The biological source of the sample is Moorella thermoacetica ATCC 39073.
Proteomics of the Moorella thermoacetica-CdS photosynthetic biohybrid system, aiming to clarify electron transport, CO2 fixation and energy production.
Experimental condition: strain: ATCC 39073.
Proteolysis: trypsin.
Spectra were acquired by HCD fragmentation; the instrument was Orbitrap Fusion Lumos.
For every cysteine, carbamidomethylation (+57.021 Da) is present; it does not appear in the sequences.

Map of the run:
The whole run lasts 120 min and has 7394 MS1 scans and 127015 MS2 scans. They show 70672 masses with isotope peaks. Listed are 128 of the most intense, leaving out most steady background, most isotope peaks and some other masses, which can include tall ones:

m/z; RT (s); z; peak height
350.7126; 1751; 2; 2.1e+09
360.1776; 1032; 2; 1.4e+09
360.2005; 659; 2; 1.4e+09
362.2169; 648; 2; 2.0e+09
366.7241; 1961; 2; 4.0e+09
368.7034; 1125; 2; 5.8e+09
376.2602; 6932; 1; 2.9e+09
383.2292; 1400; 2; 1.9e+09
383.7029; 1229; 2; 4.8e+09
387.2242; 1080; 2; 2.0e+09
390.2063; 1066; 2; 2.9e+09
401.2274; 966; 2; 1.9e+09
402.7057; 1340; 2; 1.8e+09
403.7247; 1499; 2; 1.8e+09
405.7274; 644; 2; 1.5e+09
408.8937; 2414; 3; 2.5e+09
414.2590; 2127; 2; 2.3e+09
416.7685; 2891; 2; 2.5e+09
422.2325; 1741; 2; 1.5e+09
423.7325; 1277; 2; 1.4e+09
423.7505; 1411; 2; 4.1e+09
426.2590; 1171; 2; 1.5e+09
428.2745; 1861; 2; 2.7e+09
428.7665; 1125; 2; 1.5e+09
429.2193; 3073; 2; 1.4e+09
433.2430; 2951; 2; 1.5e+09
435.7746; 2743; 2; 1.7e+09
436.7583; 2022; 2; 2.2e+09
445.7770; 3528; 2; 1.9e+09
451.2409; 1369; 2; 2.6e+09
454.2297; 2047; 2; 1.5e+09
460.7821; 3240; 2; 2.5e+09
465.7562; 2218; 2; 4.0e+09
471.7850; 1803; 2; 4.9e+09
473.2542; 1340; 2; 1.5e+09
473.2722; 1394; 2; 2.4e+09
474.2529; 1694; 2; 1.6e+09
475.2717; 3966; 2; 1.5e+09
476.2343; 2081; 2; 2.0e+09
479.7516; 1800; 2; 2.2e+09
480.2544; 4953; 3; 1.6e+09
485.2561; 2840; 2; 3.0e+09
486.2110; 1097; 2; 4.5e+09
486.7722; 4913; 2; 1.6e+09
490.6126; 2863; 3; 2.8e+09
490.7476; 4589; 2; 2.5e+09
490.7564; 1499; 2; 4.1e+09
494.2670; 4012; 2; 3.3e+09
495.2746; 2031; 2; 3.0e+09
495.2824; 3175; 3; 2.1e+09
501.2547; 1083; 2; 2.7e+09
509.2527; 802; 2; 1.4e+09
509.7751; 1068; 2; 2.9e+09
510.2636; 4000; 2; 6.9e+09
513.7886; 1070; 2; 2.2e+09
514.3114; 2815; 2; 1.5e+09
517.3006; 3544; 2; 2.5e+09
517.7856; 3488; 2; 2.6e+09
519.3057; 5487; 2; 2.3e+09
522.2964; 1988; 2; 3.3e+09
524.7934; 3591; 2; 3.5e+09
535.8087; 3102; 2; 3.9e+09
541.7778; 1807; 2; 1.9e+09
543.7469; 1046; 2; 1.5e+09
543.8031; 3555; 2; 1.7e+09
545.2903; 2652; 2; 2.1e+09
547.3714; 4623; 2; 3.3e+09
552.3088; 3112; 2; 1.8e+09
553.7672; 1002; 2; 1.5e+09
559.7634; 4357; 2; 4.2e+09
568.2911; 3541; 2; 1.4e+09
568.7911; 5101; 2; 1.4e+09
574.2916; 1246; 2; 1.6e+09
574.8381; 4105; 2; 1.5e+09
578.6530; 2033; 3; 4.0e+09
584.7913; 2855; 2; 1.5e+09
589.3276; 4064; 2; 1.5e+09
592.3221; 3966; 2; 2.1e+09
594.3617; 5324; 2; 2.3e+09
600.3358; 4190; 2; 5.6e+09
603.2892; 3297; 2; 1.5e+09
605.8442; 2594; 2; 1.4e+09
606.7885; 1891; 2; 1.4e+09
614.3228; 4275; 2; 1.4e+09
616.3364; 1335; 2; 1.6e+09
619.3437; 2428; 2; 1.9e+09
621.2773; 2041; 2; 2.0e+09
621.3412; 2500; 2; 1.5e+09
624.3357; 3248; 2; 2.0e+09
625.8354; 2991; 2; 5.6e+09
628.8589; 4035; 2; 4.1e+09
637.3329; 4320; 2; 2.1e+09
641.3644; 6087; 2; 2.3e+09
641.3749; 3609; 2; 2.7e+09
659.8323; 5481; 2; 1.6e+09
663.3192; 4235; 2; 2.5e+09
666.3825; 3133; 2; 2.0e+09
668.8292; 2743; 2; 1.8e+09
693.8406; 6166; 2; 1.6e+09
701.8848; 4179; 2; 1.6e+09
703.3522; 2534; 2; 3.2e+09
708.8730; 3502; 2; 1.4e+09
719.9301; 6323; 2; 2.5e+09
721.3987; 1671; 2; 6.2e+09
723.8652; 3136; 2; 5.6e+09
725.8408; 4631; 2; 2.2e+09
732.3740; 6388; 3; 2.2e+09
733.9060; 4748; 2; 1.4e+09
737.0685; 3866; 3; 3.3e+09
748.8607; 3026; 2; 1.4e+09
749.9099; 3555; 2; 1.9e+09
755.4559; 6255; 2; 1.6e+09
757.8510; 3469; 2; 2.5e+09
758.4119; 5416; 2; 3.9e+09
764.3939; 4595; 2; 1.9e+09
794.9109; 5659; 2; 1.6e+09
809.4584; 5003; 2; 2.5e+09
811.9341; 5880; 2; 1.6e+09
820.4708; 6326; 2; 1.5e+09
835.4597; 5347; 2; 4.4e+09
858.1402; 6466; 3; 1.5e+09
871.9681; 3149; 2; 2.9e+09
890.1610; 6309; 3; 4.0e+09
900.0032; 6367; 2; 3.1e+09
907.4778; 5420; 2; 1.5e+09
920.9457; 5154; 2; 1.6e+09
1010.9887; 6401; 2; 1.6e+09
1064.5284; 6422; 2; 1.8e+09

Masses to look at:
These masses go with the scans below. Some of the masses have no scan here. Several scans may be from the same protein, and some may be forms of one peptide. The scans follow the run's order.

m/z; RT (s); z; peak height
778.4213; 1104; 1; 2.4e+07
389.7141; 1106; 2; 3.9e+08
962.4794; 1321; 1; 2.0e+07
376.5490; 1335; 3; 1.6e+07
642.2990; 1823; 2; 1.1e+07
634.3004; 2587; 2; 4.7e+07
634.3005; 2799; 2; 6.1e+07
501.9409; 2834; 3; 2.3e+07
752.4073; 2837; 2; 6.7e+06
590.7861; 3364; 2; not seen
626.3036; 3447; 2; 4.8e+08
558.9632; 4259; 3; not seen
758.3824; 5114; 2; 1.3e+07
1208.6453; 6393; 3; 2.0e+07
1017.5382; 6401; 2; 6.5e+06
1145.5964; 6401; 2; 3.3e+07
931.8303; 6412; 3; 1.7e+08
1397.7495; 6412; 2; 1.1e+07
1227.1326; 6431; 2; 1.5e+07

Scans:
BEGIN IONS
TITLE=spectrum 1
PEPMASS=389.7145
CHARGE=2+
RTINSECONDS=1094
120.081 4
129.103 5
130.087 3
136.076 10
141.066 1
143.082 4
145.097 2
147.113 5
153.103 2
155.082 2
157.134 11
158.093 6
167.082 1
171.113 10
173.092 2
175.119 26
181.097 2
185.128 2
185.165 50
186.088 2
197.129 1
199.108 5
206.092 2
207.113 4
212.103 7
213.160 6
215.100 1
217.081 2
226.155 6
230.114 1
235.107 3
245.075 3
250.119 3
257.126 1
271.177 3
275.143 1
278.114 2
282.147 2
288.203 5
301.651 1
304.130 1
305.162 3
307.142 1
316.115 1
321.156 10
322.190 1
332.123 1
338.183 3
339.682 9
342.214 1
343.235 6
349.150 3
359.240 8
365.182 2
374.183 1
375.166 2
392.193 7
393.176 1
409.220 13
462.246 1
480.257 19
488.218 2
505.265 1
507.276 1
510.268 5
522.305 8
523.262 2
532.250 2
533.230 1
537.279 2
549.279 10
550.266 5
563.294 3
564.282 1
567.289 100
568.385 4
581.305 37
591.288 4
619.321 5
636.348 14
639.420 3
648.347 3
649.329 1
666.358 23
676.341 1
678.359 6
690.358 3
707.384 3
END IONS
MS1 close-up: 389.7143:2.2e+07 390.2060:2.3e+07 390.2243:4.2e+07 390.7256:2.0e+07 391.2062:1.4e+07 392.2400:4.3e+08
Best match: AANYALR (confidence 99%)
Source protein: Carbon monoxide dehydrogenase/acetyl-CoA synthase subunit alpha (P27988)
Assignments: 175.119 is y1 | 636.348 is y5 | 136.076 is Y immonium | 359.240 is y3 | 522.305 is y4 | 158.093 is y1-NH3 | 619.321 is y5-NH3 | 288.203 is y2 | 143.082 is b2 | 707.384 is y6 | 271.177 is y2-NH3 | 690.358 is y6-NH3 | 342.214 is y3-NH3 | 257.126 is b3

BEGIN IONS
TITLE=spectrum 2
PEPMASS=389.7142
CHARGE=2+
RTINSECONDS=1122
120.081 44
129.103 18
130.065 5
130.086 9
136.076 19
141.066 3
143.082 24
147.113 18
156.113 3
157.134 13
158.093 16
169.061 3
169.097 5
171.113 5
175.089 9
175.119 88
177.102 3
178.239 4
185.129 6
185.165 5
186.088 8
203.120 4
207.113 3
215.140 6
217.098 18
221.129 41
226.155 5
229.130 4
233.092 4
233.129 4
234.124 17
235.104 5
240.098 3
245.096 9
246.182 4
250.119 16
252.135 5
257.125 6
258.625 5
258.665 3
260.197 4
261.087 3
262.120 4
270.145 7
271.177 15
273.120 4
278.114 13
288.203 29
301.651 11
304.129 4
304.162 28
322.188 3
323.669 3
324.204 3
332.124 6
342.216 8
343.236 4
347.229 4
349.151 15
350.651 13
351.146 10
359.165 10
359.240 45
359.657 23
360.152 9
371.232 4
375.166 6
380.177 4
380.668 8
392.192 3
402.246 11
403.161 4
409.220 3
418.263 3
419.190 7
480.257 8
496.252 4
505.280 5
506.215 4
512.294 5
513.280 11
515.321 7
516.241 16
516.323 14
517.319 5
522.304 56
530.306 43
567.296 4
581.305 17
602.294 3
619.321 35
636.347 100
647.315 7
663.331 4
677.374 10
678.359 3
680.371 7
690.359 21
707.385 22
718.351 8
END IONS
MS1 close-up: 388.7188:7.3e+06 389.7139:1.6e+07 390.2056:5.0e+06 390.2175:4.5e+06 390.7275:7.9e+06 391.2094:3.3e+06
Same precursor as scan 1 and at about the same time. Recurring here: scan 1's b2, b3, y1, y2, y3, y4, y5 and y6.
Best match: AANYALR (confidence 99%)
Source protein: Carbon monoxide dehydrogenase/acetyl-CoA synthase subunit alpha (P27988)
Assignments: 636.347 is y5 | 175.119 is y1 | 522.304 is y4 | 359.240 is y3 | 619.321 is y5-NH3 | 288.203 is y2 | 143.082 is b2 | 707.385 is y6 | 690.359 is y6-NH3 | 136.076 is Y immonium | 158.093 is y1-NH3 | 250.119 is internal-NY-CO | 271.177 is y2-NH3 | 349.151 is internal-ANY | 157.134 is internal-AL-CO | 278.114 is internal-NY | 186.088 is internal-AN | 342.216 is y3-NH3 | 257.125 is b3 | 185.129 is internal-AL | 505.280 is y4-NH3 | 403.161 is b4-NH3 | 229.130 is a3 | 240.098 is b3-NH3

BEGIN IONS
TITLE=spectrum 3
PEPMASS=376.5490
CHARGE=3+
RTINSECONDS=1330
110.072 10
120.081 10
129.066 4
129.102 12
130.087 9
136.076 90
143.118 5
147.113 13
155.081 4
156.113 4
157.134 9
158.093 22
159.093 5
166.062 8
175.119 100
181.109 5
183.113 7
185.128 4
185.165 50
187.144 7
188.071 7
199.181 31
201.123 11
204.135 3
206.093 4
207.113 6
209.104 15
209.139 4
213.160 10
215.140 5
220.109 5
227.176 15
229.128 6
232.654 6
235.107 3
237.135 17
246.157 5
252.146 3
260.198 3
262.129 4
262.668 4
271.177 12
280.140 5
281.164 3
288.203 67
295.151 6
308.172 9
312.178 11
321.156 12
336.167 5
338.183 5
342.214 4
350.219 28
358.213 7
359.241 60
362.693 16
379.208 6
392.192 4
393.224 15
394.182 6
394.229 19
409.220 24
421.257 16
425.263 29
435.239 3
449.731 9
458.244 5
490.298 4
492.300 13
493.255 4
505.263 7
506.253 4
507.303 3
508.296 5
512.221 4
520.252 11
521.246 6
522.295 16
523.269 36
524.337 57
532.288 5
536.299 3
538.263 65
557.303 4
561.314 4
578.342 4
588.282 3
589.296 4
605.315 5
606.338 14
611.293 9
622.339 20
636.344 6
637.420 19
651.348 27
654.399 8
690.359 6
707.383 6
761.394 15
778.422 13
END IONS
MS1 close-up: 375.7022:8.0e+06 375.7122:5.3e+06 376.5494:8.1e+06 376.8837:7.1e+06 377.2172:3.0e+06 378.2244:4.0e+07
Relative to scan 1, the neutral mass is about 349.21 Da heavier. Recurring here: scan 1's y1, y2, y3, y5 and y6. Moved by the same mass: scan 1's b3 to 606.338 (b6 here).
Best match: IVHAANYALR (confidence 99%)
Source protein: Carbon monoxide dehydrogenase/acetyl-CoA synthase subunit alpha (P27988)
Assignments: 175.119 is y1 | 136.076 is Y immonium | 288.203 is y2 | 359.241 is y3 | 185.165 is a2 | 350.219 is b3 | 158.093 is y1-NH3 | 237.135 is internal-VH | 421.257 is b4 | 761.394 is y7-NH3 | 209.104 is internal-HA | 606.338 is b6 | 778.422 is y7 | 271.177 is y2-NH3 | 110.072 is H immonium | 213.160 is b2 | 157.134 is internal-AL-CO | 308.172 is internal-VHA | 449.731 is y8-NH3 2+ | 379.208 is internal-VHAA | 207.113 is internal-YA-CO | 636.344 is y5 | 690.359 is y6-NH3 | 707.383 is y6 | 394.182 is internal-HAAN | 280.140 is internal-HAA | 458.244 is y8 2+ | 181.109 is internal-HA-CO | 342.214 is y3-NH3 | 578.342 is a6 | 185.128 is internal-AL | 209.139 is internal-VH-CO | 235.107 is internal-YA

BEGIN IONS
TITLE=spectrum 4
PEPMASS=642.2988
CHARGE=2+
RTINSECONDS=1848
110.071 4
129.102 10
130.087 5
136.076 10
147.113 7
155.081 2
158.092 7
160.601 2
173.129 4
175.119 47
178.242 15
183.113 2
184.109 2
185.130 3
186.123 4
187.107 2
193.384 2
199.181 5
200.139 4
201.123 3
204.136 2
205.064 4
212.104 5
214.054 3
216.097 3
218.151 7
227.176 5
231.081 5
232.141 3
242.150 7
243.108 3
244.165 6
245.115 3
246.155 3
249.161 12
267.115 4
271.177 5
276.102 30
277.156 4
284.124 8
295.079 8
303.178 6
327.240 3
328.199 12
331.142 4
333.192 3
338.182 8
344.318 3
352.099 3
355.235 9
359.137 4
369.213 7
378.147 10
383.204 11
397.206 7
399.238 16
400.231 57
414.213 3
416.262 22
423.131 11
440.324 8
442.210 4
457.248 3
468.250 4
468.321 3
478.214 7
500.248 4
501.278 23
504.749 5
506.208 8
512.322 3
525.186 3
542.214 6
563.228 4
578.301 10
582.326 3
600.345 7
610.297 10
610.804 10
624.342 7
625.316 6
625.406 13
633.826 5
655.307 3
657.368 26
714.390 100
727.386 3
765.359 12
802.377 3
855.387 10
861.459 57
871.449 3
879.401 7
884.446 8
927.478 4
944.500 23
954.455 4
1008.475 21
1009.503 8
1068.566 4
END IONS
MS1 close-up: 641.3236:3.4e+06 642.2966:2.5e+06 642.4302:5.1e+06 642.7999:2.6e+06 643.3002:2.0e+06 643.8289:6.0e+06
Best match: AGM(ox)M(ox)FGGVTPGAR (confidence 99%)
Source protein: Carbon monoxide dehydrogenase/acetyl-CoA synthase subunit alpha (P27988)
Assignments: 714.390 is y8 | 400.231 is y4 | 861.459 is y9 | 175.119 is y1 | 276.102 is b3 | 657.368 is y7 | 944.500 is y10-CH4SO | 501.278 is y5 | 383.204 is y4-NH3 | 610.804 is parent-CH4SO 2+ isotope | 610.297 is parent-CH4SO 2+ | 506.208 is b5-CH4SO | 295.079 is internal-M(ox)M(ox) | 600.345 is y6 | 158.092 is y1-NH3 | 303.178 is y3 | 504.749 is y10 2+ | 212.104 is b3-CH4SO | 173.129 is internal-VT-CO | 205.064 is internal-GM(ox) | 359.137 is b4-CH4SO | 563.228 is b6-CH4SO | 352.099 is internal-GM(ox)M(ox) | 246.155 is y2 | 201.123 is internal-VT | 183.113 is internal-VT-H2O | 155.081 is internal-PG

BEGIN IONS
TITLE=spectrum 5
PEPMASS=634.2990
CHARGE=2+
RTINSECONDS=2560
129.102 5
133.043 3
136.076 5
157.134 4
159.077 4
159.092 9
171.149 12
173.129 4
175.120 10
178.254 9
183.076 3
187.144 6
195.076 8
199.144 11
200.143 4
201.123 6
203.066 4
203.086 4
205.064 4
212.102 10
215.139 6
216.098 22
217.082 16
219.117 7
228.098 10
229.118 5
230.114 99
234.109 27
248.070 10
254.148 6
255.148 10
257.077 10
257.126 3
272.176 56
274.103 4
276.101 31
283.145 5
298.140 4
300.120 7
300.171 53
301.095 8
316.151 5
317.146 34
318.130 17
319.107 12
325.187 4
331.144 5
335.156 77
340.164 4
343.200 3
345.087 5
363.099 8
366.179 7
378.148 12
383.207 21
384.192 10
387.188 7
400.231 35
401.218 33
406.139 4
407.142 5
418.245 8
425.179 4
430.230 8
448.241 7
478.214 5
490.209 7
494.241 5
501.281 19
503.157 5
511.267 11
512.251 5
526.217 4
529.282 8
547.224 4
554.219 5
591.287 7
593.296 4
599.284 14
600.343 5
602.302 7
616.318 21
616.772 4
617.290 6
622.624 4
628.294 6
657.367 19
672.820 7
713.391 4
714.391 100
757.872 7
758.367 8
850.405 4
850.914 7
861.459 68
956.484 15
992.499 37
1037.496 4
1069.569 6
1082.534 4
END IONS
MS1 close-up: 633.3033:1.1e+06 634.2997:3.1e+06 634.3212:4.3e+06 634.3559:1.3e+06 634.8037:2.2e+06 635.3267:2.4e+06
Compared with scan 4, this peptide measures about 16.00 Da lighter. Shared peaks include that scan's b3, y1, y4, y5, y6, y7, y8 and y9.
Best match: AGM(ox)MFGGVTPGAR (confidence 99%)
Source protein: Carbon monoxide dehydrogenase/acetyl-CoA synthase subunit alpha (P27988)
Assignments: 714.391 is y8 | 861.459 is y9 | 992.499 is y10 | 400.231 is y4 | 276.101 is b3 | 383.207 is y4-NH3 | 657.367 is y7 | 501.281 is y5 | 175.120 is y1 | 212.102 is b3-CH4SO | 602.302 is parent-CH4SO 2+ | 490.209 is b5-CH4SO | 407.142 is b4 | 600.343 is y6

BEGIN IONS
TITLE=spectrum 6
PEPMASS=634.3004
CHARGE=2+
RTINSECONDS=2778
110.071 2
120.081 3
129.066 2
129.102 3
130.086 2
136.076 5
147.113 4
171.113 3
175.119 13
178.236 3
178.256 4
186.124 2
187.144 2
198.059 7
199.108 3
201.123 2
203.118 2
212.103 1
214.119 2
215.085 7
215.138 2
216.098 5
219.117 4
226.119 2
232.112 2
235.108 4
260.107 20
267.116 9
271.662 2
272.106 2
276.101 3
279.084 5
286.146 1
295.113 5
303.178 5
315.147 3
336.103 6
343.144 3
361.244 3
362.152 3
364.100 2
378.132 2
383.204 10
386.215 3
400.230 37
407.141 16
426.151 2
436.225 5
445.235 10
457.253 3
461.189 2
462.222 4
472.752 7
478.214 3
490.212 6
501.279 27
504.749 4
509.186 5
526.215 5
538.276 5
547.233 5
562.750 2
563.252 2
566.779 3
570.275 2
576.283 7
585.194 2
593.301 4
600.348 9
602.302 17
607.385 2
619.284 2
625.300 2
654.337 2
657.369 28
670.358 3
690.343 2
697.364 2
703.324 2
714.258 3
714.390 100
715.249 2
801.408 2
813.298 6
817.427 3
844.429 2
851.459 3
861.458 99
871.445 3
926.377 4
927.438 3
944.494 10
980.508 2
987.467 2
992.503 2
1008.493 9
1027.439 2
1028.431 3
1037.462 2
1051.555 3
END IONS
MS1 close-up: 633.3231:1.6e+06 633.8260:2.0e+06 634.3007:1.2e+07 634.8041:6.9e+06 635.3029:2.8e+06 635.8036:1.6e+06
Same precursor as scan 5, but 4 min later. A modification may sit on another residue here, which would move the fragments between the two sites. The peaks in common include scan 5's b4, y1, y4, y5, y6, y7, y8 and y9.
Best match: AGMM(ox)FGGVTPGAR (confidence 99%)
Source protein: Carbon monoxide dehydrogenase/acetyl-CoA synthase subunit alpha (P27988)
Assignments: 714.390 is y8 | 861.458 is y9 | 400.230 is y4 | 657.369 is y7 | 501.279 is y5 | 260.107 is b3 | 602.302 is parent-CH4SO 2+ | 407.141 is b4 | 175.119 is y1 | 383.204 is y4-NH3 | 944.494 is y10-CH4SO | 267.116 is internal-M(ox)F-CO | 1008.493 is y10 | 600.348 is y6 | 472.752 is y10-CH4SO 2+ | 490.212 is b5-CH4SO | 336.103 is internal-GMM(ox) | 279.084 is internal-MM(ox) | 295.113 is internal-M(ox)F | 547.233 is b6-CH4SO | 303.178 is y3 | 504.749 is y10 2+ | 120.081 is F immonium | 343.144 is b4-CH4SO | 171.113 is internal-TP-CO | 199.108 is internal-TP | 703.324 is b8-CH4SO | 201.123 is internal-VT | 625.300 is parent-H2O 2+ | 232.112 is a3 | 844.429 is y9-NH3 | 129.066 is b2 | 426.151 is internal-MM(ox)F | 570.275 is y11 2+ | 226.119 is internal-PGA | 697.364 is y8-NH3 | 214.119 is internal-GGV

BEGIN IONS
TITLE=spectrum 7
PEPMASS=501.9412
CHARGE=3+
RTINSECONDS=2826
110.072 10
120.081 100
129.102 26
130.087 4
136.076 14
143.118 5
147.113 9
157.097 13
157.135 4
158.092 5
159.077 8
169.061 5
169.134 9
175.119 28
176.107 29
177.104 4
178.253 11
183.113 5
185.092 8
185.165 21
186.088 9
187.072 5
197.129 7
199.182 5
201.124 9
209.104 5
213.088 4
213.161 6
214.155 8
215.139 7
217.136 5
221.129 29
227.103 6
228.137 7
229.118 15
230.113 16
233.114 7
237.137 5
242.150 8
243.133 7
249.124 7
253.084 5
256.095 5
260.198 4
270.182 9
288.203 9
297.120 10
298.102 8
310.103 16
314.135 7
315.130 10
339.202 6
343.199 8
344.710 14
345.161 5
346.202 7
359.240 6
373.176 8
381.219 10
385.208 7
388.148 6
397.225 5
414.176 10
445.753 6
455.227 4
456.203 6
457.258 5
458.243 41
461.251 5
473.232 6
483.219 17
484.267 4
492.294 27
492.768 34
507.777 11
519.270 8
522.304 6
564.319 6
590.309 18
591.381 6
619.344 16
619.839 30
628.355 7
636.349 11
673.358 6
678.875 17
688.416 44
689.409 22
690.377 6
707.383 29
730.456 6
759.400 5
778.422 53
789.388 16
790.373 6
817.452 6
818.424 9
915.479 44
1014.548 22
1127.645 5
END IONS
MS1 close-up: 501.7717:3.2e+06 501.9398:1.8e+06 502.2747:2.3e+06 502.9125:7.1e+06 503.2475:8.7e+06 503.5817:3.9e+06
Against scan 3, this peptide measures about 376.18 Da heavier. Recurring here: scan 3's y1, y2, y3, y5, y6, y7 and y8 2+.
Best match: FTQIVHAANYALR (confidence 99%)
Source protein: Carbon monoxide dehydrogenase/acetyl-CoA synthase subunit alpha (P27988)
Assignments: 120.081 is F immonium | 778.422 is y7 | 915.479 is y8 | 458.243 is y8 2+ | 619.839 is y11-NH3 2+ | 707.383 is y6 | 221.129 is a2 | 175.119 is y1 | 1014.548 is y9 | 678.875 is y12 2+ | 136.076 is Y immonium | 507.777 is y9 2+ | 636.349 is y5 | 110.072 is H immonium | 288.203 is y2 | 343.199 is internal-TQI | 249.124 is b2 | 628.355 is y11 2+ | 359.240 is y3 | 564.319 is y10 2+ | 522.304 is y4 | 1127.645 is y10 | 158.092 is y1-NH3

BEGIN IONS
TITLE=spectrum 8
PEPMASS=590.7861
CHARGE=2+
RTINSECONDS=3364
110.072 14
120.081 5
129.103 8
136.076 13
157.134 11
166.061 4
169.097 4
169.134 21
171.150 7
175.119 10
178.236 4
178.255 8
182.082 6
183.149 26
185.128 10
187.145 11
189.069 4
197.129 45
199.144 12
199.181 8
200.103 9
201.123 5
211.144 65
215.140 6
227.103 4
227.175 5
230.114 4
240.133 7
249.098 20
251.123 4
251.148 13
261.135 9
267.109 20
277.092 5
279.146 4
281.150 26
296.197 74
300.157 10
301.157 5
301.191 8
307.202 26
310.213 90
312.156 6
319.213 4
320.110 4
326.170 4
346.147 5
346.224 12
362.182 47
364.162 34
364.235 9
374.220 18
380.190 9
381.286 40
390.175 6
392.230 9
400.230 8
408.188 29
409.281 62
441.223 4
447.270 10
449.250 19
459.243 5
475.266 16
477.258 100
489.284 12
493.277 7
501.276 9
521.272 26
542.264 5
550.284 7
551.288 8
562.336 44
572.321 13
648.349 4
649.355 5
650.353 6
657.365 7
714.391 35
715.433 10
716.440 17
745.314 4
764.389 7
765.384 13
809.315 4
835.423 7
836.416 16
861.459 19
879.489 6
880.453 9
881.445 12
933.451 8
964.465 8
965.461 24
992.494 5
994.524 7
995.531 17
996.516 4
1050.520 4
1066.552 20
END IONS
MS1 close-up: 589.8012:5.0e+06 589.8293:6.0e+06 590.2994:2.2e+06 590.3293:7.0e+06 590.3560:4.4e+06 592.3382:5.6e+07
Compared with scan 5, this peptide measures about 87.03 Da lighter. Shared peaks include scan 5's y1, y4, y5, y7, y8, y9 and y10. Moved by the same mass: that scan's b3 to 189.069 (b2 here), b4 to 320.110 (b3 here).
Best match: GMMFGGVTPGAR (confidence 90%)
Source protein: Carbon monoxide dehydrogenase/acetyl-CoA synthase subunit alpha (P27988)
Assignments: 714.391 is y8 | 861.459 is y9 | 175.119 is y1 | 501.276 is y5 | 400.230 is y4 | 657.365 is y7 | 120.081 is F immonium | 992.494 is y10 | 320.110 is b3 | 189.069 is b2

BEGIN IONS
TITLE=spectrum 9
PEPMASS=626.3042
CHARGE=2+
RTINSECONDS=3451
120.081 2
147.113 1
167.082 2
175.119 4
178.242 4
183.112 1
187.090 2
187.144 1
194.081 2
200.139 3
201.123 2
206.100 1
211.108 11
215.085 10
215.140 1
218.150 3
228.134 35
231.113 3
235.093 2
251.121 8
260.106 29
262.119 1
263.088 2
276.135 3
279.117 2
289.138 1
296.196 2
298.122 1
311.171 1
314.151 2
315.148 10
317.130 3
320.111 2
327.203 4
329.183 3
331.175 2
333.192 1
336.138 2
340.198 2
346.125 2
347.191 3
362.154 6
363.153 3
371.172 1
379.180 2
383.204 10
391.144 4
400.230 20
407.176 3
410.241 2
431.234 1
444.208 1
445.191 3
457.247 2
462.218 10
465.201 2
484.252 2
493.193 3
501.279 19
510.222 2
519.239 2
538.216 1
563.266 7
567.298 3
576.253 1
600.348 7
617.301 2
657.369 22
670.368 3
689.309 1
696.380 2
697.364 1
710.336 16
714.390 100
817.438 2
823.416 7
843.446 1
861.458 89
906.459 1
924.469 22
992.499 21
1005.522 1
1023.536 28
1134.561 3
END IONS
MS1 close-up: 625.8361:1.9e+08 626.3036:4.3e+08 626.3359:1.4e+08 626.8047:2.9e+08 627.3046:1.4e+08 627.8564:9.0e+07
Against scan 5, the neutral mass is about 15.99 Da lighter. Recurring here: scan 5's y1, y4, y5, y6, y7, y8, y9 and y10. Shifted by that mass: scan 5's b3 to 260.106, b4 to 391.144.
Best match: AGMMFGGVTPGAR (confidence 99%)
Source protein: Carbon monoxide dehydrogenase/acetyl-CoA synthase subunit alpha (P27988)
Assignments: 714.390 is y8 | 861.458 is y9 | 260.106 is b3 | 657.369 is y7 | 992.499 is y10 | 400.230 is y4 | 501.279 is y5 | 383.204 is y4-NH3 | 251.121 is internal-MF-CO | 600.348 is y6 | 391.144 is b4 | 175.119 is y1 | 363.153 is a4 | 263.088 is internal-MM | 279.117 is internal-MF | 235.093 is internal-MM-CO | 120.081 is F immonium | 336.138 is internal-MFG | 510.222 is a5 | 320.111 is internal-GMM | 617.301 is parent-H2O 2+ | 484.252 is y5-NH3 | 201.123 is internal-VT | 696.380 is y8-H2O | 697.364 is y8-NH3 | 431.234 is y9 2+ | 183.112 is internal-VT-H2O | 843.446 is y9-H2O | 538.216 is b5 | 262.119 is internal-FGG
Probable co-eluting peptide: VQVTIFTDEAK, charge 2, m/z 625.84; its peaks: 147.113 is y1 | 218.150 is y2 | 228.134 is b2 | 327.203 is b3 | 347.191 is y3 | 462.218 is y4 | 563.266 is y5 | 710.336 is y6 | 823.416 is y7 | 924.469 is y8 | 1023.536 is y9

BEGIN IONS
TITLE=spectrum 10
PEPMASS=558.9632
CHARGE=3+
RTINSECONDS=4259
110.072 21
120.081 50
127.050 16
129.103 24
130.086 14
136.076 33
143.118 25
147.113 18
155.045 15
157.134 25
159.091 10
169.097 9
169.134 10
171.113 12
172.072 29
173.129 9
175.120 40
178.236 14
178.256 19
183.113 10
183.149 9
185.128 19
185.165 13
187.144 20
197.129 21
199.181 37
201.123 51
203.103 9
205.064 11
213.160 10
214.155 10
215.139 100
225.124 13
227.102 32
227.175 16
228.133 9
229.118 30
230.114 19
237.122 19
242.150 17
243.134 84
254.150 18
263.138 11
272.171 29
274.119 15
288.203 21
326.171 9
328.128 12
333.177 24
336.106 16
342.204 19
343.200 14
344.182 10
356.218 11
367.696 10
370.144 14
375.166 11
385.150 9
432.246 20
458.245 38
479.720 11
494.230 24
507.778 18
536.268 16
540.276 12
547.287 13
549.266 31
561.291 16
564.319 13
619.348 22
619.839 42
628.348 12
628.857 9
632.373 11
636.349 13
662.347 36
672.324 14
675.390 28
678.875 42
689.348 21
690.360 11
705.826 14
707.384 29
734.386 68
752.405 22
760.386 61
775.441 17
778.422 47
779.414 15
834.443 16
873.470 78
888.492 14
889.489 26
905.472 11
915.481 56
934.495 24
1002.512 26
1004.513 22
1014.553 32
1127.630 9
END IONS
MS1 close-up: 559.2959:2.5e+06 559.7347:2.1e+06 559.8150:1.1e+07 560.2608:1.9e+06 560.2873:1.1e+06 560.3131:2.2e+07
Against scan 7, the neutral mass is about 171.07 Da heavier. Recurring here: that scan's y8, y8 2+, y9, y9 2+, y10, y10 2+, y11 2+ and y12 2+.
Best match: GNFTQIVHAANYALR (confidence 99%)
Source protein: Carbon monoxide dehydrogenase/acetyl-CoA synthase subunit alpha (P27988)
Assignments: 915.481 is y8 | 120.081 is F immonium | 778.422 is y7 | 619.839 is y11-NH3 2+ | 678.875 is y12 2+ | 175.120 is y1 | 458.245 is y8 2+ | 136.076 is Y immonium | 1014.553 is y9 | 707.384 is y6 | 172.072 is b2 | 752.405 is y13 2+ | 110.072 is H immonium | 288.203 is y2 | 507.778 is y9 2+ | 155.045 is b2-NH3 | 343.200 is internal-TQI | 564.319 is y10 2+ | 636.349 is y5 | 628.348 is y11 2+ | 690.360 is y6-NH3 | 1127.630 is y10

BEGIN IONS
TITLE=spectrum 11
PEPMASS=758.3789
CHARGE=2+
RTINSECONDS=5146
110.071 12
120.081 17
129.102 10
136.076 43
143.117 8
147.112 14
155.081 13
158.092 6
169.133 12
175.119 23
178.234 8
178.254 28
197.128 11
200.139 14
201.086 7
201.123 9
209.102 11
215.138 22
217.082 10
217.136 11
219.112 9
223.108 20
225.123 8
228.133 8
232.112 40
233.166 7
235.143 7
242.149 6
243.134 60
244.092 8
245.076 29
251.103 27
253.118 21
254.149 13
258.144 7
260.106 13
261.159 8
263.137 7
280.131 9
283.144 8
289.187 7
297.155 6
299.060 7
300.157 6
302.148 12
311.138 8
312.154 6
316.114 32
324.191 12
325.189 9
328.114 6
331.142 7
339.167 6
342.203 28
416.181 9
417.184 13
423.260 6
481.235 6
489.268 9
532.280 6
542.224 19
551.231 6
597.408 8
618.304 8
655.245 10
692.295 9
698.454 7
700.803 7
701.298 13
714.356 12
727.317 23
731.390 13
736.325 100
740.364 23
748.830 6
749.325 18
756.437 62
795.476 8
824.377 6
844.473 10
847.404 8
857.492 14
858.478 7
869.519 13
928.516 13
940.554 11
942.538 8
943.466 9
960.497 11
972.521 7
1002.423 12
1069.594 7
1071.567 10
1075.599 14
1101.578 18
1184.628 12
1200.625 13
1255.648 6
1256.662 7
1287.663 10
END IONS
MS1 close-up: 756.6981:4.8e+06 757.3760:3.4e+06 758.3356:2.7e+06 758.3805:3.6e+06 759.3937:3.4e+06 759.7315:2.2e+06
Best match: DEAVEQLLEENVK (confidence 90%)
Source protein: Carbon monoxide dehydrogenase/acetyl-CoA synthase subunit alpha (P27988)
Assignments: 316.114 is b3 | 245.076 is b2 | 1101.578 is y9 | 147.112 is y1 | 731.390 is y6 | 1200.625 is y10 | 714.356 is y6-NH3 | 217.082 is a2 | 129.102 is y1-H2O | 844.473 is y7 | 655.245 is b6-NH3 | 489.268 is y4 | 618.304 is y5 | 972.521 is y8

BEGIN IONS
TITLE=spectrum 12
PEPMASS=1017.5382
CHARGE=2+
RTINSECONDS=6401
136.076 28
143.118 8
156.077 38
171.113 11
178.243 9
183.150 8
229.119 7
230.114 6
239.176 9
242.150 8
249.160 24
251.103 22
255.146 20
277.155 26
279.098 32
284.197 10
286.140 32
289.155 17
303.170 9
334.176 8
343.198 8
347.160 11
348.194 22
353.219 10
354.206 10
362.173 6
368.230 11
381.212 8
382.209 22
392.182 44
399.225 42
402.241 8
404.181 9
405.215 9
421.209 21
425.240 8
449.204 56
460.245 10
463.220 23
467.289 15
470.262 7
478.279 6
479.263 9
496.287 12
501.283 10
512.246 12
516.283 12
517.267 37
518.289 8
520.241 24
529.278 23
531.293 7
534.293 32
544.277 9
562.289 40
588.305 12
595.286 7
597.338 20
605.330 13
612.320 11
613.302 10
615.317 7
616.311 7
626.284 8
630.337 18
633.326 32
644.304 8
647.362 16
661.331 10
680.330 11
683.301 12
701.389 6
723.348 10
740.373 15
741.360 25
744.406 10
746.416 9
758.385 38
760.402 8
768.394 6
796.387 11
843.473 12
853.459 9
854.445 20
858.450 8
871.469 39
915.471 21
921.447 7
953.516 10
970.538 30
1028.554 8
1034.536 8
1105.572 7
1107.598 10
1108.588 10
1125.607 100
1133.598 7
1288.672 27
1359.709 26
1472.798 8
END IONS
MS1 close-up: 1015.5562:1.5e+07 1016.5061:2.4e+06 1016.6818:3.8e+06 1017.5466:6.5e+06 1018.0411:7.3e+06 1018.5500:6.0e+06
Best match: LGIDYIAYPLGNFTQIVH (confidence 99%)
Source protein: Carbon monoxide dehydrogenase/acetyl-CoA synthase subunit alpha (P27988)
Assignments: 1125.607 is y10 | 449.204 is internal-GIDY | 392.182 is internal-IDY | 399.225 is b4 | 562.289 is b5 | 156.077 is y1 | 534.293 is a5 | 286.140 is internal-GID | 136.076 is Y immonium | 1288.672 is y11 | 1359.709 is y12 | 463.220 is internal-DYIA | 529.278 is internal-PLGNF | 382.209 is internal-PLGN | 348.194 is internal-YIA | 915.471 is y8 | 255.146 is y2 | 597.338 is y5 | 496.287 is y4 | 368.230 is y3 | 171.113 is b2 | 744.406 is y6 | 1108.588 is y10-NH3 | 1107.598 is y10-H2O | 284.197 is b3 | 746.416 is b7 | 479.263 is y4-NH3 | 544.277 is b5-H2O | 343.198 is internal-TQI | 381.212 is b4-H2O | 858.450 is y7 | 143.118 is a2 | 1028.554 is y9 | 1472.798 is y13 | 478.279 is y4-H2O

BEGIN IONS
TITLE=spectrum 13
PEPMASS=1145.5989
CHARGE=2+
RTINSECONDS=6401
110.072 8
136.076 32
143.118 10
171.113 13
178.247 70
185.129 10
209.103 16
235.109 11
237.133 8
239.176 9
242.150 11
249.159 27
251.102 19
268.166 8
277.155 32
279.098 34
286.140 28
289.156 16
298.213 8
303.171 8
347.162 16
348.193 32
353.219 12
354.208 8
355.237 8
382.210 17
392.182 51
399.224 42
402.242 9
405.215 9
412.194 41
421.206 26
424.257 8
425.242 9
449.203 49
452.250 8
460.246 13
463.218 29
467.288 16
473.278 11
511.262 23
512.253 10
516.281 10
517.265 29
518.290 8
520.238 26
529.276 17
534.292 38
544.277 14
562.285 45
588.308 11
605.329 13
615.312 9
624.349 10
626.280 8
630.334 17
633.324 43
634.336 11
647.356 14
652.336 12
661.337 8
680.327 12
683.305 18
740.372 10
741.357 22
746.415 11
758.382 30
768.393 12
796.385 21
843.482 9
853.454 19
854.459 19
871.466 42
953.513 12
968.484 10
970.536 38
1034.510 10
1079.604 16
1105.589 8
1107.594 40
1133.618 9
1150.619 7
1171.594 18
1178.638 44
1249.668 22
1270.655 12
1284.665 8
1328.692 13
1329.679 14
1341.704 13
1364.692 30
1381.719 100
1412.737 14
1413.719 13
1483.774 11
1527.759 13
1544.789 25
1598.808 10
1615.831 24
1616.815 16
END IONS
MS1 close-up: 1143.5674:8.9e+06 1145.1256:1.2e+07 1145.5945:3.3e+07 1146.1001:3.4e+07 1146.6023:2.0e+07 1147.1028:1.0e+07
Relative to scan 12, this peptide measures about 256.12 Da heavier. Shared peaks include that scan's b2, b4, b5 and b7. Moved by the same mass: scan 12's y1 to 412.194 (y4 here), y2 to 511.262 (y5 here), y3 to 624.349 (y6 here), y5 to 853.454 (y8 here), y8 to 1171.594 (y11 here).
Best match: LGIDYIAYPLGNFTQIVHAAN (confidence 99%)
Source protein: Carbon monoxide dehydrogenase/acetyl-CoA synthase subunit alpha (P27988)
Assignments: 1381.719 is y13 | 392.182 is internal-IDY | 449.203 is internal-GIDY | 562.285 is b5 | 399.224 is b4 | 412.194 is y4 | 534.292 is a5 | 348.193 is internal-YIA | 136.076 is Y immonium | 1364.692 is y13-NH3 | 463.218 is internal-DYIA | 286.140 is internal-GID | 1544.789 is y14 | 1615.831 is y15 | 511.262 is y5 | 854.459 is y8 isotope | 853.454 is y8 | 1171.594 is y11 | 529.276 is internal-PLGNF | 382.210 is internal-PLGN | 544.277 is b5-H2O | 171.113 is b2 | 1527.759 is y14-NH3 | 746.415 is b7 | 143.118 is a2 | 624.349 is y6 | 1598.808 is y15-NH3 | 110.072 is H immonium | 1284.665 is y12 | 268.166 is internal-PLG

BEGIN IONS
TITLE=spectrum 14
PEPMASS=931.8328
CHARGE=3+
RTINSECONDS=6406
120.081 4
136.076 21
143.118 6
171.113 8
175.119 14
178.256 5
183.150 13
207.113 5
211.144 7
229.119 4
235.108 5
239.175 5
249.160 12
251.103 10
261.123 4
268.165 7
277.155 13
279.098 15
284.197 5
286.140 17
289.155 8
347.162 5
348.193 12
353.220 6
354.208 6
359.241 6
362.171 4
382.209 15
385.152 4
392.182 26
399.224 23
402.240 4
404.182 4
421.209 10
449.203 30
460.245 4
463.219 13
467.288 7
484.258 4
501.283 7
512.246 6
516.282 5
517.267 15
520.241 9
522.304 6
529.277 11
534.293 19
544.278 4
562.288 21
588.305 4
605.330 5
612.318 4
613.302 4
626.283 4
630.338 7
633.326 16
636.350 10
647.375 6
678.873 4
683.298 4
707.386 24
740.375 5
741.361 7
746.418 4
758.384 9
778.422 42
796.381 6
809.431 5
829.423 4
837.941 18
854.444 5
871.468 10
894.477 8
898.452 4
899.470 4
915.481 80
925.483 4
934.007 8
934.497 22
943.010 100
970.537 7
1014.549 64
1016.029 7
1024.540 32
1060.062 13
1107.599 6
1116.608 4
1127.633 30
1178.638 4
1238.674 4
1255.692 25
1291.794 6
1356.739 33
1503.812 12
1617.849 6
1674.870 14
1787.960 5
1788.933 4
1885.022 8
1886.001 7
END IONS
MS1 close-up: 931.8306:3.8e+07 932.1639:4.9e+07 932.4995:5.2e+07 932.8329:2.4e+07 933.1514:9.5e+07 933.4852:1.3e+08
Relative to scan 13, the neutral mass is about 503.29 Da heavier. Recurring here: scan 13's b2, b4 and b5. Moved by the same mass: scan 13's y4 to 915.481 (y8 here), y5 to 1014.549 (y9 here), y6 to 1127.633 (y10 here), y8 to 1356.739 (y12 here), y11 to 1674.870 (y15 here).
Best match: LGIDYIAYPLGNFTQIVHAANYALR (confidence 99%)
Source protein: Carbon monoxide dehydrogenase/acetyl-CoA synthase subunit alpha (P27988)
Assignments: 943.010 is y17 2+ | 915.481 is y8 | 1014.549 is y9 | 778.422 is y7 | 1356.739 is y12 | 1024.540 is y18 2+ | 449.203 is internal-GIDY | 1127.633 is y10 | 392.182 is internal-IDY | 1255.692 is y11 | 707.386 is y6 | 399.224 is b4 | 934.497 is y17-NH3 2+ | 562.288 is b5 | 136.076 is Y immonium | 534.293 is a5 | 837.941 is y15 2+ | 286.140 is internal-GID | 279.098 is internal-DY | 382.209 is internal-PLGN | 175.119 is y1 | 1674.870 is y15 | 1060.062 is y19 2+ | 463.219 is internal-DYIA | 183.150 is internal-PL-CO | 277.155 is internal-YI | 1503.812 is y13 | 249.160 is internal-YI-CO | 348.193 is internal-YIA | 529.277 is internal-PLGNF | 636.350 is y5 | 251.103 is internal-DY-CO | 1885.022 is y17 | 934.007 is y17-H2O 2+ | 894.477 is y16 2+ | 171.113 is b2 | 211.144 is internal-PL | 1016.029 is y18-NH3 2+ | 268.165 is internal-PLG | 1617.849 is y14 | 359.241 is y3 | 143.118 is a2 | 522.304 is y4 | 1107.599 is y20-H2O 2+ | 235.108 is internal-AY | 284.197 is b3 | 809.431 is y14 2+ | 207.113 is internal-AY-CO | 1787.960 is y16 | 229.119 is internal-ID | 120.081 is F immonium | 544.278 is b5-H2O | 898.452 is y8-NH3 | 1116.608 is y20 2+ | 1238.674 is y11-NH3 | 678.873 is y12 2+ | 261.123 is internal-YP | 829.423 is y15-NH3 2+

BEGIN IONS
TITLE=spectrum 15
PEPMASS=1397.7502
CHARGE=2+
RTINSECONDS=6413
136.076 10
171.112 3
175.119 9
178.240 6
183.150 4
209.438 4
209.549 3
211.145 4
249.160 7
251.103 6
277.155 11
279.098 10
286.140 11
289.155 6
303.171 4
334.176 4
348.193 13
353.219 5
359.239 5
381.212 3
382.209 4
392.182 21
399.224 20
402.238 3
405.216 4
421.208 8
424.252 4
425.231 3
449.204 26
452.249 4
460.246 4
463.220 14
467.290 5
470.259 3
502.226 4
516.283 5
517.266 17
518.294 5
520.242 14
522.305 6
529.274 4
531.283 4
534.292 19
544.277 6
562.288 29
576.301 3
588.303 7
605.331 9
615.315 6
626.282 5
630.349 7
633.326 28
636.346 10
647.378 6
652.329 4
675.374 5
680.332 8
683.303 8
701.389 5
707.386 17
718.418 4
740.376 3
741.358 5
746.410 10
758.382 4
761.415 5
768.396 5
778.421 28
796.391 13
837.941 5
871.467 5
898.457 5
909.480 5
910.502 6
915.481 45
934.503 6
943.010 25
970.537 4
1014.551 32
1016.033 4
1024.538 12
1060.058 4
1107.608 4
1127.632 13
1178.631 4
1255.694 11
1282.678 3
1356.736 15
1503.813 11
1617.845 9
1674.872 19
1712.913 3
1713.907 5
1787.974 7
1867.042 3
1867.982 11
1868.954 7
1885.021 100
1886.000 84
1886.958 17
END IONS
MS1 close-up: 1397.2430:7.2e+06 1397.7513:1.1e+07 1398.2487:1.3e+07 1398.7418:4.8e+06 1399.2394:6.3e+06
Best match: LGIDYIAYPLGNFTQIVHAANYALR selected as M+1 (confidence 99%)
Source protein: Carbon monoxide dehydrogenase/acetyl-CoA synthase subunit alpha (P27988)
Assignments: 1885.021 is y17 | 915.481 is y8 | 1014.551 is y9 | 562.288 is b5 | 778.421 is y7 | 449.204 is internal-GIDY | 943.010 is y17 2+ | 392.182 is internal-IDY | 399.224 is b4 | 534.292 is a5 | 1674.872 is y15 | 707.386 is y6 | 1356.736 is y12 | 463.220 is internal-DYIA | 348.193 is internal-YIA | 1127.632 is y10 | 1024.538 is y18 2+ | 1503.813 is y13 | 277.155 is internal-YI | 286.140 is internal-GID | 1255.694 is y11 | 1867.982 is y17-NH3 | 636.346 is y5 | 279.098 is internal-DY | 136.076 is Y immonium | 746.410 is b7 | 175.119 is y1 | 1617.845 is y14 | 249.160 is internal-YI-CO | 1787.974 is y16 | 934.503 is y17-NH3 2+ | 647.378 is a6 | 522.305 is y4 | 544.277 is b5-H2O | 251.103 is internal-DY-CO | 837.941 is y15 2+ | 675.374 is b6 | 359.239 is y3 | 909.480 is b8 | 898.457 is y8-NH3 | 718.418 is a7 | 529.274 is internal-PLGNF | 382.209 is internal-PLGN | 1060.058 is y19 2+ | 1016.033 is y18-NH3 2+ | 211.145 is internal-PL | 183.150 is internal-PL-CO | 381.212 is b4-H2O | 171.112 is b2

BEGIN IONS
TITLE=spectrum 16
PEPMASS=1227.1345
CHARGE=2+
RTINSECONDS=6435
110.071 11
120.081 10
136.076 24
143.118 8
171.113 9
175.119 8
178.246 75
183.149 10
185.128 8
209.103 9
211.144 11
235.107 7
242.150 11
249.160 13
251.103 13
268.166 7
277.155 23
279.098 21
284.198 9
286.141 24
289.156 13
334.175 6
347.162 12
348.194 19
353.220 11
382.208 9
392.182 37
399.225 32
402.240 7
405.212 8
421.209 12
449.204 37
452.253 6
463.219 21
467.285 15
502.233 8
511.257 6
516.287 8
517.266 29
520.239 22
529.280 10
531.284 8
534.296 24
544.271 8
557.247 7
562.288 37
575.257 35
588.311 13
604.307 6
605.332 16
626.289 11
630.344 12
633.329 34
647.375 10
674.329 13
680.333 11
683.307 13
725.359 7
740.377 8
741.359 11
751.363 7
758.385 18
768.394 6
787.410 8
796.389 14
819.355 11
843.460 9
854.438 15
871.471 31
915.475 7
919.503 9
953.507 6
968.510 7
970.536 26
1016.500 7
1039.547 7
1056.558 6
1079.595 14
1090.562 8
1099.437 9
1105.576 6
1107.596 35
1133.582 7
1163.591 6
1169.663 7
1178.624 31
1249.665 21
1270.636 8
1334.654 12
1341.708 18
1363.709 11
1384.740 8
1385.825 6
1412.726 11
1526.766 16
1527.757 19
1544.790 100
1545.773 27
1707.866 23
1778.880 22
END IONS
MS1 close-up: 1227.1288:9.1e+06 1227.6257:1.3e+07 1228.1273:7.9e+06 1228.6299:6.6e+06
Against scan 13, this peptide measures about 163.07 Da heavier. Recurring here: scan 13's b2, b4 and b5. Shifted by that mass: that scan's y4 to 575.257 (y5 here), y5 to 674.329 (y6 here), y6 to 787.410 (y7 here), y11 to 1334.654 (y12 here), y13 to 1544.790 (y14 here).
Best match: LGIDYIAYPLGNFTQIVHAANY (confidence 99%)
Source protein: Carbon monoxide dehydrogenase/acetyl-CoA synthase subunit alpha (P27988)
Assignments: 1544.790 is y14 | 562.288 is b5 | 392.182 is internal-IDY | 449.204 is internal-GIDY | 575.257 is y5 | 399.225 is b4 | 534.296 is a5 | 286.141 is internal-GID | 136.076 is Y immonium | 1707.866 is y15 | 1778.880 is y16 | 279.098 is y2-NH3 | 463.219 is internal-DYIA | 1527.757 is y14-NH3 | 348.194 is internal-YIA | 1526.766 is y14-H2O | 854.438 is y15 2+ | 674.329 is y6 | 1334.654 is y12 | 110.071 is H immonium | 120.081 is F immonium | 529.280 is internal-PLGNF | 382.208 is internal-PLGN | 171.113 is b2 | 284.198 is b3 | 544.271 is b5-H2O | 787.410 is y7 | 143.118 is a2 | 915.475 is y8 | 1133.582 is y20-NH3 2+ | 268.166 is internal-PLG | 1163.591 is y10 | 511.257 is internal-YIAY

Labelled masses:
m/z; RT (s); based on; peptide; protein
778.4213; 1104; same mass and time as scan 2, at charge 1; AANYALR; Carbon monoxide dehydrogenase/acetyl-CoA synthase subunit alpha (P27988)
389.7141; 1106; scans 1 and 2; AANYALR; Carbon monoxide dehydrogenase/acetyl-CoA synthase subunit alpha (P27988)
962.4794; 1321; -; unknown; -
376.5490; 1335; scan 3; IVHAANYALR; Carbon monoxide dehydrogenase/acetyl-CoA synthase subunit alpha (P27988)
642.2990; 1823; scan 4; AGM(ox)M(ox)FGGVTPGAR; Carbon monoxide dehydrogenase/acetyl-CoA synthase subunit alpha (P27988)
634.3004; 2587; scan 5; AGM(ox)MFGGVTPGAR; Carbon monoxide dehydrogenase/acetyl-CoA synthase subunit alpha (P27988)
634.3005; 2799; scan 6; AGMM(ox)FGGVTPGAR; Carbon monoxide dehydrogenase/acetyl-CoA synthase subunit alpha (P27988)
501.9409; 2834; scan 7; FTQIVHAANYALR; Carbon monoxide dehydrogenase/acetyl-CoA synthase subunit alpha (P27988)
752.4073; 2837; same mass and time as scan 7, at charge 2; FTQIVHAANYALR; Carbon monoxide dehydrogenase/acetyl-CoA synthase subunit alpha (P27988)
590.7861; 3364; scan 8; GMMFGGVTPGAR; Carbon monoxide dehydrogenase/acetyl-CoA synthase subunit alpha (P27988)
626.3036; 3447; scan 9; AGMMFGGVTPGAR; Carbon monoxide dehydrogenase/acetyl-CoA synthase subunit alpha (P27988)
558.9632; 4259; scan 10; GNFTQIVHAANYALR; Carbon monoxide dehydrogenase/acetyl-CoA synthase subunit alpha (P27988)
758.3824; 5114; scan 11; DEAVEQLLEENVK; Carbon monoxide dehydrogenase/acetyl-CoA synthase subunit alpha (P27988)
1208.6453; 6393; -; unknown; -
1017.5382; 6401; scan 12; LGIDYIAYPLGNFTQIVH; Carbon monoxide dehydrogenase/acetyl-CoA synthase subunit alpha (P27988)
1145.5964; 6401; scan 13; LGIDYIAYPLGNFTQIVHAAN; Carbon monoxide dehydrogenase/acetyl-CoA synthase subunit alpha (P27988)
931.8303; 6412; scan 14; LGIDYIAYPLGNFTQIVHAANYALR; Carbon monoxide dehydrogenase/acetyl-CoA synthase subunit alpha (P27988)
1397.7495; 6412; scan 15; LGIDYIAYPLGNFTQIVHAANYALR selected as M+1; Carbon monoxide dehydrogenase/acetyl-CoA synthase subunit alpha (P27988)
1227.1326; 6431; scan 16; LGIDYIAYPLGNFTQIVHAANY; Carbon monoxide dehydrogenase/acetyl-CoA synthase subunit alpha (P27988)

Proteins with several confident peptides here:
- Scans 1, 2, 3, 4, 5, 6, 7, 8, 9, 10, 11, 12, 13, 14, 15 and 16: 11 peptides of Carbon monoxide dehydrogenase/acetyl-CoA synthase subunit alpha (P27988). These scans cover residues 187-237 of its 729 residues.